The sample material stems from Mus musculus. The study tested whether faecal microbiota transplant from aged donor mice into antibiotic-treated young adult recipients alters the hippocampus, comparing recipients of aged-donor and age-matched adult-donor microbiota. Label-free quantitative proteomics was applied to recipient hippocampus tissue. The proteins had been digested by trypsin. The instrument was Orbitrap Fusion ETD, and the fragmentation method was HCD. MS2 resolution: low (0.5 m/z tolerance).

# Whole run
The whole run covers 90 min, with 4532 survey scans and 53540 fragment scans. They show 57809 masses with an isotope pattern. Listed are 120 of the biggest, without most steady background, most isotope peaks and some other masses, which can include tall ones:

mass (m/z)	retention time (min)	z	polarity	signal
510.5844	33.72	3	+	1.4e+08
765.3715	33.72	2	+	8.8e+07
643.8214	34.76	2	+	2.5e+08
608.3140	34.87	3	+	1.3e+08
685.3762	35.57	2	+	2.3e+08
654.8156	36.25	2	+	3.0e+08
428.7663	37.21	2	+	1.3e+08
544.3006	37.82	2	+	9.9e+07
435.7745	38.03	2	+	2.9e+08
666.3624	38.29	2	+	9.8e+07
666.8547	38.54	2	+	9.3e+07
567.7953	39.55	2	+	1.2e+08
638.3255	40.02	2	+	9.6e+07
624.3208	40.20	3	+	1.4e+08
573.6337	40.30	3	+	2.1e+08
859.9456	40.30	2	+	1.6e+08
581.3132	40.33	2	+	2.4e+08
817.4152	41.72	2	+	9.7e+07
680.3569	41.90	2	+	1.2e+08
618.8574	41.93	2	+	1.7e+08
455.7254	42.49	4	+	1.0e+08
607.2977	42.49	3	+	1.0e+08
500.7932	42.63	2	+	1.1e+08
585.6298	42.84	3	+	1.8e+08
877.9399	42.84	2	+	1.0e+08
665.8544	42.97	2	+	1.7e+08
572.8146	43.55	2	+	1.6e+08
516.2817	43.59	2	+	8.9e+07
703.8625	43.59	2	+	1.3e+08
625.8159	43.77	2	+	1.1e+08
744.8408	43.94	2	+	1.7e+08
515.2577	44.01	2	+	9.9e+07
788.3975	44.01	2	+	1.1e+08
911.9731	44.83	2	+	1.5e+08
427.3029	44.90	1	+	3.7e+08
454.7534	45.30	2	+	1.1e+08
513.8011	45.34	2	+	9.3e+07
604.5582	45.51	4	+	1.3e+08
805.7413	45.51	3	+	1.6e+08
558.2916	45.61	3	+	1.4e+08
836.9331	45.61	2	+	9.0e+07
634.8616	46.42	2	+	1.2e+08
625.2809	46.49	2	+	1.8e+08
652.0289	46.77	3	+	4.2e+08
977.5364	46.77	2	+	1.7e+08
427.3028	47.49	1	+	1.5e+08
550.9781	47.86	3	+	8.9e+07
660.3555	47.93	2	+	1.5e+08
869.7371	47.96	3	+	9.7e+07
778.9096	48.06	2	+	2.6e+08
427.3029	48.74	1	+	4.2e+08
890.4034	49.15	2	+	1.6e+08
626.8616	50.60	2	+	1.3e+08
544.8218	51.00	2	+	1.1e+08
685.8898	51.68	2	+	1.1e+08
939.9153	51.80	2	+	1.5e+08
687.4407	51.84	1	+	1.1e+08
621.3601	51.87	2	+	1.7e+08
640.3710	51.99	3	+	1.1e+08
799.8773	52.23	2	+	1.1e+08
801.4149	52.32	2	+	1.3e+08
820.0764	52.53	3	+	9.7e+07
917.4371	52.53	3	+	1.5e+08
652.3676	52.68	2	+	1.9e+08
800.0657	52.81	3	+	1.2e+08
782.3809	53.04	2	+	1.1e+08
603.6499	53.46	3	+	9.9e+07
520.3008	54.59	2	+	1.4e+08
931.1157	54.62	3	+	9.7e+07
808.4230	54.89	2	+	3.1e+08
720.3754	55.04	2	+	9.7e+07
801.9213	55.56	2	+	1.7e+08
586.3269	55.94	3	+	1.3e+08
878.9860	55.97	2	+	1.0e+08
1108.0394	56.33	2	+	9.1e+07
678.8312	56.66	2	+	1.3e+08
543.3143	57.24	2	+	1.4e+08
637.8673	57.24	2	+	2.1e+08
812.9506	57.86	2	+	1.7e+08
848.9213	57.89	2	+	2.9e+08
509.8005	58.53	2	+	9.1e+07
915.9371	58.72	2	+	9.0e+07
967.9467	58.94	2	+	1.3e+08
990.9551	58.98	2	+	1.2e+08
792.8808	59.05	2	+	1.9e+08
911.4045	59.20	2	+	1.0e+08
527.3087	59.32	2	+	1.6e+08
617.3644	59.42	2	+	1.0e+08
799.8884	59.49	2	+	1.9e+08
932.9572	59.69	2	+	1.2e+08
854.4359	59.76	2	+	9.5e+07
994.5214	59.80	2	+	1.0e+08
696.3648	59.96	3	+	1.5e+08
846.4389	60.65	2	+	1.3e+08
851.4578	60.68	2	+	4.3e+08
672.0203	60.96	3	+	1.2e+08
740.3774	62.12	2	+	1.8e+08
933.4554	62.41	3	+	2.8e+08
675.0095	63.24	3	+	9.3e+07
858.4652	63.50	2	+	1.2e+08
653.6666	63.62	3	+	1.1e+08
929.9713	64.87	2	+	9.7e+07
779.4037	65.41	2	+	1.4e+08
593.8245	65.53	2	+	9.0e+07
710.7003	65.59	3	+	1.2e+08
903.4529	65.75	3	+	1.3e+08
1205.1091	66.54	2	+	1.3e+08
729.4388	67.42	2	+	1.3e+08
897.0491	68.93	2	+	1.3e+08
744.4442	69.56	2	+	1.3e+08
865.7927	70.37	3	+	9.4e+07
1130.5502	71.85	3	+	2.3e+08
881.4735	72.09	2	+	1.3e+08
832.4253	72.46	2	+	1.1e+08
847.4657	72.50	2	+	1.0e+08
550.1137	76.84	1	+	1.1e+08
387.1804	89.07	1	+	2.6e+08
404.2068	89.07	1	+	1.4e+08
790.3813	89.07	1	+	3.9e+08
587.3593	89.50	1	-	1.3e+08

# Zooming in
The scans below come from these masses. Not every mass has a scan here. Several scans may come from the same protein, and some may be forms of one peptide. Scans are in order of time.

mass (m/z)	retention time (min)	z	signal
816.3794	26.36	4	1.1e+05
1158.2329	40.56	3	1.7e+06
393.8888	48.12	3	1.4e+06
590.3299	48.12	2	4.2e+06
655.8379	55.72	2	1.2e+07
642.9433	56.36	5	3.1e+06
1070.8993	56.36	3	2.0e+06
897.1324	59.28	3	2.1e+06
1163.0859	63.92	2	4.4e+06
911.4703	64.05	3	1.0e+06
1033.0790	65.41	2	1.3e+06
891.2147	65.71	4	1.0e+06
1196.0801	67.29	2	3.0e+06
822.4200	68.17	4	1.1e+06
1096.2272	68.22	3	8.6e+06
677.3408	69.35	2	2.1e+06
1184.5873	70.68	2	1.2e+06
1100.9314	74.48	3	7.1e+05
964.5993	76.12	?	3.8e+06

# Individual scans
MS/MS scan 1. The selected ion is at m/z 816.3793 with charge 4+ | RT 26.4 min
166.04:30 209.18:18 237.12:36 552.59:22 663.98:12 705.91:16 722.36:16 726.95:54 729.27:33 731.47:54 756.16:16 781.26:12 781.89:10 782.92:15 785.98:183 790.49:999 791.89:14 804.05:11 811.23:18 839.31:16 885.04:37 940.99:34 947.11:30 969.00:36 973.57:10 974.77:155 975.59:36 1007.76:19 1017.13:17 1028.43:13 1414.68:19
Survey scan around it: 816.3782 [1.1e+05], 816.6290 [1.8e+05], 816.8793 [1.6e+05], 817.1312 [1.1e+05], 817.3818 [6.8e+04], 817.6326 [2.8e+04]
Identified fragments: 166.04 [y2²⁺]; 552.59 [y10²⁺]; 729.27 [y20³⁺]; 885.04 [y25³⁺]; 947.11 [y27³⁺]; 237.12 [b2]
Suggested sequence: HVM(+57.02)SVHASGDASHTARDEVDAAESTPTDRR, probability 10%; alternatively HVMSVH(+57.02)ASGDASHTARDEVDAAESTPTDRR, probability 10%; alternatively HVMSVHASGDASH(+57.02)TARDEVDAAESTPTDRR, probability 10%; alternatively anything else, probability 70%
Localization is not certain.
Source protein: Band 4.1-like protein 3 (Epb41l3, Q9WV92), if the peptide is right

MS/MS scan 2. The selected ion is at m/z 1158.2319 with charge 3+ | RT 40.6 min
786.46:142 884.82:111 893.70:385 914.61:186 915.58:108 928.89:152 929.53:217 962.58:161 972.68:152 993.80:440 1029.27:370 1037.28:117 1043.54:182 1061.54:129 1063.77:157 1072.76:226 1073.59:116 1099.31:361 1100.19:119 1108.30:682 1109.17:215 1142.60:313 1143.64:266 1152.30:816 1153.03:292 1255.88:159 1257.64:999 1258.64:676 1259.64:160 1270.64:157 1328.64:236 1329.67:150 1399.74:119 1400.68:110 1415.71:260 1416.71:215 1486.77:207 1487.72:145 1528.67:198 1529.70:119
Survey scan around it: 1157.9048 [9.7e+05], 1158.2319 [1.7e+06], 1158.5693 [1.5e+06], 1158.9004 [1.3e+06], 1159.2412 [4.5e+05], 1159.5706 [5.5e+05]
Identified fragments: 962.58 [y8]; 1061.54 [y9]; 1257.64 [y11]; 1328.64 [y12]; 1415.71 [y13]; 1486.77 [y14]; 972.68 [y18²⁺]; 1037.28 [y19²⁺]; 786.46 [b8]; 914.61 [b9]; 1043.54 [b10]; 1142.60 [b11]; 1270.64 [b12]; 1399.74 [b13]; 1528.67 [b14]; 893.70 [b16²⁺]; 928.89 [b17²⁺]; 993.80 [b18²⁺]; 1029.27 [b19²⁺]; 1072.76 [b20²⁺]; 1108.30 [b21²⁺]; 1255.88 [b24²⁺]; 1063.77 [b20-H2O²⁺]; 1152.30 [precursor-H2O³⁺]; 915.58 [b9 M+1]; 1143.64 [b11 M+1]; 1258.64 [y11 M+1]; 1329.67 [y12 M+1]; 1400.68 [b13 M+1]; 1416.71 [y13 M+1]; 1487.72 [y14 M+1]
Suggested sequence: RGTVEGSVQEVQEEKEAEASAPVVQEESSINR picked at isotope +1, probability 85%; alternatively anything else, probability 15%
Source protein: PHD finger protein 24 (Phf24, Q80TL4)

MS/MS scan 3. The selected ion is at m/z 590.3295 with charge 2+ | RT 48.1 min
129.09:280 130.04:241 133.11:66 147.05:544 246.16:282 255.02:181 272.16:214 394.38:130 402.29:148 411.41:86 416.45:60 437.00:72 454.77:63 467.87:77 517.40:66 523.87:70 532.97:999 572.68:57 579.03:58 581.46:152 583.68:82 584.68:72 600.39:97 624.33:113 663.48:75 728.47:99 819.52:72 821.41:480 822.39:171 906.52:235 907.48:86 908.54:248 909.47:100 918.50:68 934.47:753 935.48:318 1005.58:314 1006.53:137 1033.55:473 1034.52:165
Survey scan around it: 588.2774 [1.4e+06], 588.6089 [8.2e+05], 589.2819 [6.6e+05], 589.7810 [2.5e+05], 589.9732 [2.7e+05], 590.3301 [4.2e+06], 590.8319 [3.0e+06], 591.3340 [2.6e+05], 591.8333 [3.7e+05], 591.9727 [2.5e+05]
Identified fragments: 147.05 [y1]; 246.16 [y2]; 416.45 [y4]; 517.40 [y5]; 908.54 [y8]; 454.77 [y8²⁺]; 532.97 [y9²⁺]; 272.16 [b2]; 663.48 [b5]; 821.41 [b7]; 411.41 [b7²⁺]; 934.47 [b8]; 467.87 [b8²⁺]; 1033.55 [b9]; 129.09 [y1-H2O]; 523.87 [y9-H2O²⁺]; 255.02 [b2-NH3]; 906.52 [a8]; 1005.58 [a9]; 581.46 [precursor-H2O²⁺]; 822.39 [b7 M+1]; 909.47 [y8 M+1]; 935.48 [b8 M+1]; 1034.52 [b9 M+1]
Suggested sequence: DRPFFTGLVK, probability 99%
Source protein: Nucleoside diphosphate kinase A (Nme1, P15532)

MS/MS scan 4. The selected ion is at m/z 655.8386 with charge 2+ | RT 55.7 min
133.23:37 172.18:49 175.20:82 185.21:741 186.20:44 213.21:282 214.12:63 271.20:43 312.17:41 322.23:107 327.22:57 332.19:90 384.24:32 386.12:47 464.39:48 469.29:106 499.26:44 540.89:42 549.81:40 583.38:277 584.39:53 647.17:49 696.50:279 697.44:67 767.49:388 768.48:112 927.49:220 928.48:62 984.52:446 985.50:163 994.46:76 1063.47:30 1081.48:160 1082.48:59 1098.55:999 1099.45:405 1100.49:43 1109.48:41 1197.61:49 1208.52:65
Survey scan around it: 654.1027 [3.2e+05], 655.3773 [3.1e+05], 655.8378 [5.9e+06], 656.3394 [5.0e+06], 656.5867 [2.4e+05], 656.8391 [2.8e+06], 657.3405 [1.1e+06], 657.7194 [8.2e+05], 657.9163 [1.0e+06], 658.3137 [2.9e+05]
Identified fragments: 175.20 [y1]; 322.23 [y2]; 469.29 [y3]; 583.38 [y4]; 696.50 [y5]; 767.49 [y6]; 927.49 [y7]; 464.39 [y7²⁺]; 984.52 [y8]; 1098.55 [y9]; 549.81 [y9²⁺]; 1197.61 [y10]; 213.21 [b2]; 327.22 [b3]; 384.24 [b4]; 1081.48 [y9-NH3]; 185.21 [a2]; 584.39 [y4 M+1]; 697.44 [y5 M+1]; 768.48 [y6 M+1]; 928.48 [y7 M+1]; 985.50 [y8 M+1]; 1082.48 [y9-NH3 M+1]; 1099.45 [y9 M+1]
Suggested sequence: LVNGC(+57.02)ALNFFR, probability 99%
Source protein: NADH dehydrogenase [ubiquinone] 1 alpha subcomplex subunit 8 (Ndufa8, Q9DCJ5)

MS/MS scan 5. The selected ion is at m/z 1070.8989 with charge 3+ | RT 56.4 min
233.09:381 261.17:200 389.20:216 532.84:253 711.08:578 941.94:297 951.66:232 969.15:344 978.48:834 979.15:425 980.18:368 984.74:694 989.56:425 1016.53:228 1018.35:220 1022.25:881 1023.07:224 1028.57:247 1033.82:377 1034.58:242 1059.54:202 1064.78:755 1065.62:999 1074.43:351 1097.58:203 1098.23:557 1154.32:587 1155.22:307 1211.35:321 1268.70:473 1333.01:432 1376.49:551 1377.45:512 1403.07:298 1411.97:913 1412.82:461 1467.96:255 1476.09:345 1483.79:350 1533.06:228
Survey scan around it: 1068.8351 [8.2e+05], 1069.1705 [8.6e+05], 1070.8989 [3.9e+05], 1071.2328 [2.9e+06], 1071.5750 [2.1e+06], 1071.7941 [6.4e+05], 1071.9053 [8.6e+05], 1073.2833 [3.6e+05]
Identified fragments: 1064.78 [y9]; 532.84 [y9²⁺]; 711.08 [y12²⁺]; 969.15 [y16²⁺]; 1033.82 [y17²⁺]; 1097.58 [y18²⁺]; 1154.32 [y19²⁺]; 1333.01 [y22²⁺]; 1376.49 [y23²⁺]; 1411.97 [y24²⁺]; 941.94 [y24³⁺]; 1476.09 [y25²⁺]; 261.17 [b2]; 389.20 [b3]; 1016.53 [b17²⁺]; 1074.43 [b18²⁺]; 951.66 [b24³⁺]; 1533.06 [b26²⁺]; 233.09 [a2]; 989.56 [b25³⁺ or a9]; 1022.25 [y26³⁺ or b26³⁺]
Suggested sequence: FLQASEDLLKEHYTDLKDRPFFTGLVK, probability 98%
Source protein: Nucleoside diphosphate kinase A (Nme1, P15532)

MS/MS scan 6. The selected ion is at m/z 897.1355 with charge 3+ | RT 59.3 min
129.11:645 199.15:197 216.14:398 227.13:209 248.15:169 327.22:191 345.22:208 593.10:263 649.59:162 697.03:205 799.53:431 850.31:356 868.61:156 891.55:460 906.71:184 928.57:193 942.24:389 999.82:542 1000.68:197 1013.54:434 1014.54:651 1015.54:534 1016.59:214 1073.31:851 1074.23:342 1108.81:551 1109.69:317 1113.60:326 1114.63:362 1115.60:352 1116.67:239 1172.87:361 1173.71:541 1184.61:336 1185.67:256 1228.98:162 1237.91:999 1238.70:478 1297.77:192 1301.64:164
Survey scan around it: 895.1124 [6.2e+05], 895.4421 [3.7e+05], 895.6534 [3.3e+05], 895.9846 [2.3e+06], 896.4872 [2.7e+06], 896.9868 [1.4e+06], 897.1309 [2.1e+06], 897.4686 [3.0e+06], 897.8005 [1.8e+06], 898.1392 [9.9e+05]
Identified fragments: 248.15 [y2]; 799.53 [y8]; 928.57 [y9]; 1113.60 [y11]; 1184.61 [y12]; 593.10 [y12²⁺]; 1297.77 [y13]; 649.59 [y13²⁺]; 850.31 [y16²⁺]; 906.71 [y17²⁺]; 942.24 [y18²⁺]; 999.82 [y19²⁺]; 1073.31 [y20²⁺]; 1108.81 [y21²⁺]; 1237.91 [y23²⁺]; 1301.64 [y24²⁺]; 868.61 [y24³⁺]; 216.14 [b2]; 345.22 [b3]; 129.11 [y1-H2O]; 199.15 [b2-NH3]; 327.22 [b3-H2O]; 697.03 [b12²⁺ or y14-H2O²⁺]; 1228.98 [y23-H2O²⁺ or y23-NH3²⁺]; 891.55 [precursor-H2O³⁺]; 1185.67 [y12 M+1]
Suggested sequence: SKEEAFDAIC(+57.02)QLIAGKEPANIGVTK, probability 99%
Source protein: Tubulin polymerization-promoting protein family member 3 (Tppp3, Q9CRB6)

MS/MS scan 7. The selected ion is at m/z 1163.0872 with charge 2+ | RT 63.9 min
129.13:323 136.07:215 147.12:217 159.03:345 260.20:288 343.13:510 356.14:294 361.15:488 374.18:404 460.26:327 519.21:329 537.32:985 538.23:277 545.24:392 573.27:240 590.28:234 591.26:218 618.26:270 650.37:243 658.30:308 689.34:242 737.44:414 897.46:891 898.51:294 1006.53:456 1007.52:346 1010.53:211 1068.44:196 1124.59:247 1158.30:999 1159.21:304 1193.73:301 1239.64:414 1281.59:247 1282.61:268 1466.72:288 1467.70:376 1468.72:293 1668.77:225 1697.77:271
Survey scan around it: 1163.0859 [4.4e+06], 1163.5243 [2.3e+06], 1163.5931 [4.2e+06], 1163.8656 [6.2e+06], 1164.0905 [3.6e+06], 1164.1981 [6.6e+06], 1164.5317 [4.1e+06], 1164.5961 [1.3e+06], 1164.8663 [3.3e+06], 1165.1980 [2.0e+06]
Identified fragments: 147.12 [y1]; 538.23 [y4]; 1006.53 [y8]; 1281.59 [y10]; 1467.70 [y11]; 545.24 [b5]; 658.30 [b6]; 129.13 [y1-H2O]; 1010.53 [y16-H2O²⁺]; 260.20 [a3]; 136.07 [imm Y]; 1007.52 [y8 M+1]; 1468.72 [y11 M+1]
Suggested sequence: SAEKEISLWFQPEELVEYK, probability 90%
Source protein: Nucleoside diphosphate kinase A (Nme1, P15532)

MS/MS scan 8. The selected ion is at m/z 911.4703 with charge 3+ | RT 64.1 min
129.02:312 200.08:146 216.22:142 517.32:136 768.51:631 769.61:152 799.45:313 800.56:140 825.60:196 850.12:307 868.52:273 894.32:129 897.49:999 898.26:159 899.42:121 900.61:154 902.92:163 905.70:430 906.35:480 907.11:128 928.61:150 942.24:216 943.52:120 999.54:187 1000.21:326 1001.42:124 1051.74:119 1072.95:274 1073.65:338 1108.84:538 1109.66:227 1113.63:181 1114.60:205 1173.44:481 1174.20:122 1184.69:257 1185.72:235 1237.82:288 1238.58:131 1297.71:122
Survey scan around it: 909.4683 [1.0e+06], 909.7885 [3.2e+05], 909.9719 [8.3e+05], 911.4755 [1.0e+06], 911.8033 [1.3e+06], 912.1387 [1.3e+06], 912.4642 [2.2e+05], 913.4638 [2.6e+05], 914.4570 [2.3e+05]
Identified fragments: none
Suggested sequence: unassigned

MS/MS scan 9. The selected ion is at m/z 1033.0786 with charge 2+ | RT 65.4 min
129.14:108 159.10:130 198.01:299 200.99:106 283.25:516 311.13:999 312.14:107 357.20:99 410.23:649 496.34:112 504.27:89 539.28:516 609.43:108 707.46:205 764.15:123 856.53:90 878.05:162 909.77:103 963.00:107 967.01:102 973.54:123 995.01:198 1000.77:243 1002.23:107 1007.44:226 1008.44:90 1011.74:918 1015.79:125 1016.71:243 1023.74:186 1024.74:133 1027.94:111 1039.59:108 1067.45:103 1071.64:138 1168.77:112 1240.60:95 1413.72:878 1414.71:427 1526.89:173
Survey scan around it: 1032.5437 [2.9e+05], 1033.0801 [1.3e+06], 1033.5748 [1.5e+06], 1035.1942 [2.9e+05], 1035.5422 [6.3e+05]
Identified fragments: 504.27 [y4]; 973.54 [y8]; 1413.72 [y12]; 707.46 [y12²⁺]; 1526.89 [y13]; 764.15 [y13²⁺]; 878.05 [y15²⁺]; 963.00 [y17²⁺]; 198.01 [b2]; 311.13 [b3]; 410.23 [b4]; 539.28 [b5]; 129.14 [y1-H2O]; 357.20 [y3-H2O]; 283.25 [a3]; 1414.71 [y12 M+1]
Suggested sequence: (+43.01)-PGIVELPTLEELKVEEVK, probability 40%; alternatively anything else, probability 60%
Source protein: NADH dehydrogenase [ubiquinone] 1 alpha subcomplex subunit 8 (Ndufa8, Q9DCJ5), if the peptide is right

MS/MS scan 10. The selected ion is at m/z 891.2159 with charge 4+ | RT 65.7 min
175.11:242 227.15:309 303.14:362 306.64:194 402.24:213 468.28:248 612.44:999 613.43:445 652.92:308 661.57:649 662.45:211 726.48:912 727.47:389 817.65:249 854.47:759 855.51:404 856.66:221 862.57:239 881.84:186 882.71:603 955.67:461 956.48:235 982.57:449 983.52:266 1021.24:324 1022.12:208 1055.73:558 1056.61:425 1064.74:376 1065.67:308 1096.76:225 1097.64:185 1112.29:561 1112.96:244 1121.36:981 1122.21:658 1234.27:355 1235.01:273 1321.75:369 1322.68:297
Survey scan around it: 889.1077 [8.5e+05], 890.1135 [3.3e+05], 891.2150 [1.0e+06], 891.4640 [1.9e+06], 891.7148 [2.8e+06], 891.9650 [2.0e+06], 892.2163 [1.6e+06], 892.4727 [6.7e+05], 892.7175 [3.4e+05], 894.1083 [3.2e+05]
Identified fragments: 175.11 [y1]; 303.14 [y2]; 402.24 [y3]; 612.44 [y5]; 306.64 [y5²⁺]; 726.48 [y6]; 854.47 [y7]; 982.57 [y8]; 1321.75 [y11]; 661.57 [y11²⁺]; 817.65 [b15²⁺]; 881.84 [b16²⁺]; 955.67 [b17²⁺]; 1021.24 [b18²⁺]; 1064.74 [b19²⁺]; 1121.36 [b20²⁺]; 1234.27 [b22²⁺]; 1055.73 [b19-H2O²⁺]; 1112.29 [b20-H2O²⁺]; 613.43 [y5 M+1]; 727.47 [y6 M+1]; 855.51 [y7 M+1]; 983.52 [y8 M+1]; 1322.68 [y11 M+1]
Suggested sequence: FKKLDLDNSGSLSVEEFMSLPELQQNPLVQR, probability 99%
Source protein: Calcineurin subunit B type 1 (Ppp3r1, Q63810)

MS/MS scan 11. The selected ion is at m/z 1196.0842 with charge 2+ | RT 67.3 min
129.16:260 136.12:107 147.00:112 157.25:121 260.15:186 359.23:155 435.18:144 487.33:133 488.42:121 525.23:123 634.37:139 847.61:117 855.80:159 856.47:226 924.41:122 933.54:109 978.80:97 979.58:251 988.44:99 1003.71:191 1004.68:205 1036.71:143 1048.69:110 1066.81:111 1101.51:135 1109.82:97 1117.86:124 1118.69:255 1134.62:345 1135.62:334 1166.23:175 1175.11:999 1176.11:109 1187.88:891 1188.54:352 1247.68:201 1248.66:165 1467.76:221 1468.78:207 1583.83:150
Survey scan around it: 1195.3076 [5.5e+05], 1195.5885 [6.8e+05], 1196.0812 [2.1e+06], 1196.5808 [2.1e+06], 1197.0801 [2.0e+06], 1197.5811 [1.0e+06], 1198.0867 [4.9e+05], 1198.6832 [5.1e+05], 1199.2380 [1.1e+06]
Identified fragments: 147.00 [y1]; 260.15 [y2]; 359.23 [y3]; 487.33 [y4]; 634.37 [y5]; 933.54 [y8]; 1134.62 [y10]; 1247.68 [y11]; 1467.76 [y13]; 855.80 [y15²⁺]; 1036.71 [y18²⁺]; 157.25 [b1]; 435.18 [b3]; 924.41 [b7]; 129.16 [a1 or y1-H2O]; 1187.88 [precursor-NH3²⁺]; 136.12 [imm Y]; 1248.66 [y11 M+1]; 1468.78 [y13 M+1]
Suggested sequence: (+43.01)-IYDMDKDGYISNGELFQVLK, probability 80%; alternatively anything else, probability 20%
Source protein: Calcineurin subunit B type 1 (Ppp3r1, Q63810), if the peptide is right

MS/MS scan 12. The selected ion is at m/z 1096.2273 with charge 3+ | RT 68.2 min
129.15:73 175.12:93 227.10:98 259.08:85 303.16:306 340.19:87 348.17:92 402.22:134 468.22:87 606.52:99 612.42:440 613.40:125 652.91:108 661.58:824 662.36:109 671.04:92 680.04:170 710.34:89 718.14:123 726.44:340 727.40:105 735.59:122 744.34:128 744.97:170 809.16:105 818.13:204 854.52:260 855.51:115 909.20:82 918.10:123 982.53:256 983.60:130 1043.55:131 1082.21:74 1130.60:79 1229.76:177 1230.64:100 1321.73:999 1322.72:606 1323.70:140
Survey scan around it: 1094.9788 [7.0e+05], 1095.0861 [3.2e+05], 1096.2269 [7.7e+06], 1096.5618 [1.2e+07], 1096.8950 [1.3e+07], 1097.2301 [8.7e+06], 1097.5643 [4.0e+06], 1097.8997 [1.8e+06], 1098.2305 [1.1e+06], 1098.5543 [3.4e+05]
Compared with scan 10, the neutral mass is about 275.17 Da lighter. The peaks in common include that scan's y2, y3, y5, y6, y7, y8, y11 and y11²⁺. Moved by the same mass, divided by the ion's charge: that scan's b15²⁺ to 680.04 (b13²⁺ here), b16²⁺ to 744.34 (b14²⁺ here).
Identified fragments: 175.12 [y1]; 303.16 [y2]; 402.22 [y3]; 612.42 [y5]; 726.44 [y6]; 854.52 [y7]; 982.53 [y8]; 1321.73 [y11]; 661.58 [y11²⁺]; 718.14 [y12²⁺]; 1043.55 [b10]; 1130.60 [b11]; 1229.76 [b12]; 680.04 [b13²⁺]; 744.34 [b14²⁺]; 340.19 [b3-NH3]; 735.59 [b14-H2O²⁺]; 918.10 [b17-H2O²⁺]; 818.13 [b15²⁺ or y14-H2O²⁺]; 613.40 [y5 M+1]; 727.40 [y6 M+1]; 855.51 [y7 M+1]; 1230.64 [b12 M+1]; 1322.72 [y11 M+1]
Suggested sequence: KLDLDNSGSLSVEEFMSLPELQQNPLVQR, probability 99%
Source protein: Calcineurin subunit B type 1 (Ppp3r1, Q63810)

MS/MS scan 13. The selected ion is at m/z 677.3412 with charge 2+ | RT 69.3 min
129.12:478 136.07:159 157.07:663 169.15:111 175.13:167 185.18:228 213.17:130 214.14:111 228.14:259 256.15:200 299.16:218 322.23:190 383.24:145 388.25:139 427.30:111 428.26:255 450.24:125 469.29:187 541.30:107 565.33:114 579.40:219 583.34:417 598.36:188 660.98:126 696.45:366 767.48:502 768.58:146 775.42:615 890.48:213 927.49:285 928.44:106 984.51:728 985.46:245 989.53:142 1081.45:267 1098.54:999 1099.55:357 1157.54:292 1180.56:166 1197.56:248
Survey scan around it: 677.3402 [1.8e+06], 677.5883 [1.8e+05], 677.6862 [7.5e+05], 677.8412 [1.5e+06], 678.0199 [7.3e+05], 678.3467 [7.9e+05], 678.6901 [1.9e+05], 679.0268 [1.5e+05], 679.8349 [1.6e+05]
Compared with scan 4, the neutral mass is about 43.01 Da heavier. Shared peaks include scan 4's y3, y4, y5, y6, y7, y8, y9 and y10. Moved by the same mass: that scan's b2 to 256.15, b4 to 427.30.
Identified fragments: 175.13 [y1]; 322.23 [y2]; 469.29 [y3]; 583.34 [y4]; 696.45 [y5]; 767.48 [y6]; 927.49 [y7]; 984.51 [y8]; 1098.54 [y9]; 1197.56 [y10]; 157.07 [b1]; 256.15 [b2]; 427.30 [b4]; 565.33 [y4-H2O]; 1081.45 [y9-NH3]; 1180.56 [y10-NH3]; 129.12 [a1]; 228.14 [a2]; 768.58 [y6 M+1]; 928.44 [y7 M+1]; 985.46 [y8 M+1]; 1099.55 [y9 M+1]
Suggested sequence: (+43.01)-LVNGC(+57.02)ALNFFR, probability 90%
Source protein: NADH dehydrogenase [ubiquinone] 1 alpha subcomplex subunit 8 (Ndufa8, Q9DCJ5)

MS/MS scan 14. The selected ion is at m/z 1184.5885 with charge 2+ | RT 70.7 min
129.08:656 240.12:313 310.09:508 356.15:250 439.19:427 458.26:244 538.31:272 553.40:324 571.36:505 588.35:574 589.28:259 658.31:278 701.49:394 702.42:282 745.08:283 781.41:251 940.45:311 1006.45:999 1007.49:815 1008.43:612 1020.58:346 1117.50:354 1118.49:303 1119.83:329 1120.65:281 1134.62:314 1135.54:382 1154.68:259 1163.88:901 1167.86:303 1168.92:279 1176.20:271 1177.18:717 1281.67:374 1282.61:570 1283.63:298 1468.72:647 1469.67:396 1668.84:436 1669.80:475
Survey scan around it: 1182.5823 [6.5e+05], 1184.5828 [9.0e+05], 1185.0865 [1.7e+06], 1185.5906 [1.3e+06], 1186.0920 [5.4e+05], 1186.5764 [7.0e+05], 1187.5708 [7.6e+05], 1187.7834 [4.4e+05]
Relative to scan 7, this peptide measures about 43.00 Da heavier. Recurring here: that scan's y4, y8 and y10. Moved by the same mass: scan 7's b5 to 588.35, b6 to 701.49.
Identified fragments: 310.09 [y2]; 439.19 [y3]; 538.31 [y4]; 1006.45 [y8]; 1134.62 [y9]; 1281.67 [y10]; 588.35 [b5]; 701.49 [b6]; 129.08 [y1-H2O]; 571.36 [b5-NH3]; 589.28 [b5 M+1]; 1007.49 [y8 M+1]
Suggested sequence: SAEK(+43.01)EISLWFQPEELVEYK, probability 75%; alternatively anything else, probability 25%
Source protein: Nucleoside diphosphate kinase A (Nme1, P15532), if the peptide is right

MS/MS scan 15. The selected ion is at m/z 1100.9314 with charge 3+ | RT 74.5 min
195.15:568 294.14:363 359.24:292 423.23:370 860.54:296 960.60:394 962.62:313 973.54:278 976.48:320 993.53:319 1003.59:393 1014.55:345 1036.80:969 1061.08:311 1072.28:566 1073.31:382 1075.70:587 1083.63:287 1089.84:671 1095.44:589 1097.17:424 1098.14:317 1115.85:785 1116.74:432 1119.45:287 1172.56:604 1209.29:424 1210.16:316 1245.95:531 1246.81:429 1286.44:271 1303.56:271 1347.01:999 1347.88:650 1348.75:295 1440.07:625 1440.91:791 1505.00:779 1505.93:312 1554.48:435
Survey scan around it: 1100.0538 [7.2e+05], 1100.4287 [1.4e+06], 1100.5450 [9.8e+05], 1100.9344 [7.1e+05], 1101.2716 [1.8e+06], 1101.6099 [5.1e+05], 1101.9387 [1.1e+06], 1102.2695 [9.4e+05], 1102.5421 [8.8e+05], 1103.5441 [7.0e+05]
Identified fragments: 1072.28 [y18²⁺]; 1115.85 [y19²⁺]; 1172.56 [y20²⁺]; 1245.95 [y21²⁺]; 1303.56 [y22²⁺]; 1347.01 [y23²⁺]; 1440.07 [y24²⁺]; 960.60 [y24³⁺]; 195.15 [b2]; 294.14 [b3]; 423.23 [b4]; 1286.44 [b22²⁺]; 860.54 [b15-H2O²⁺]; 973.54 [b17-H2O²⁺]; 1003.59 [y17²⁺ or y25³⁺]
Suggested sequence: GHVEWSDFLSHESLLLLLQLRPQNSLLR, probability 90%
Source protein: PHD finger protein 24 (Phf24, Q80TL4)

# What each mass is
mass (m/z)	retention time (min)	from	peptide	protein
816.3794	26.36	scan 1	HVM(+57.02)SVHASGDASHTARDEVDAAESTPTDRR (only a guess)	Epb41l3, if the peptide is right
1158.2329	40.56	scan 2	RGTVEGSVQEVQEEKEAEASAPVVQEESSINR picked at isotope +1	Phf24
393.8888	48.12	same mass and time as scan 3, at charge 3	DRPFFTGLVK	Nme1
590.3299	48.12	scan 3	DRPFFTGLVK	Nme1
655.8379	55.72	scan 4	LVNGC(+57.02)ALNFFR	Ndufa8
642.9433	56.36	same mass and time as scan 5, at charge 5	FLQASEDLLKEHYTDLKDRPFFTGLVK	Nme1
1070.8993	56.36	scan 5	FLQASEDLLKEHYTDLKDRPFFTGLVK	Nme1
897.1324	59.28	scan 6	SKEEAFDAIC(+57.02)QLIAGKEPANIGVTK	Tppp3
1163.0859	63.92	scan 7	SAEKEISLWFQPEELVEYK	Nme1
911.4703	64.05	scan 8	unlabelled	-
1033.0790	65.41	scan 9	(+43.01)-PGIVELPTLEELKVEEVK (only a guess)	Ndufa8, if the peptide is right
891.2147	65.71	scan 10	FKKLDLDNSGSLSVEEFMSLPELQQNPLVQR	Ppp3r1
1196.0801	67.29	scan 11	(+43.01)-IYDMDKDGYISNGELFQVLK (uncertain)	Ppp3r1, if the peptide is right
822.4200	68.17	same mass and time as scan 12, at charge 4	KLDLDNSGSLSVEEFMSLPELQQNPLVQR	Ppp3r1
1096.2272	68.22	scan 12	KLDLDNSGSLSVEEFMSLPELQQNPLVQR	Ppp3r1
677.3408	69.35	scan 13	(+43.01)-LVNGC(+57.02)ALNFFR	Ndufa8
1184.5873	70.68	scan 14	SAEK(+43.01)EISLWFQPEELVEYK (uncertain)	Nme1, if the peptide is right
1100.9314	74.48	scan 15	GHVEWSDFLSHESLLLLLQLRPQNSLLR	Phf24
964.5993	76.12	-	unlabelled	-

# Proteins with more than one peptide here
- Scans 2 and 15: 2 peptides of PHD finger protein 24 (Phf24, Q80TL4). These scans cover residues 45-76 and 261-288 of its 400 residues.
- Scans 3, 5 and 7: 3 peptides of Nucleoside diphosphate kinase A (Nme1, P15532). These scans cover residues 40-66 and 125-143 of its 152 residues. Scan 14 may belong here too.
- Scans 10 and 12: 2 peptides of Calcineurin subunit B type 1 (Ppp3r1, Q63810). These scans cover residues 27-57 of its 170 residues. Scan 11 may belong here too.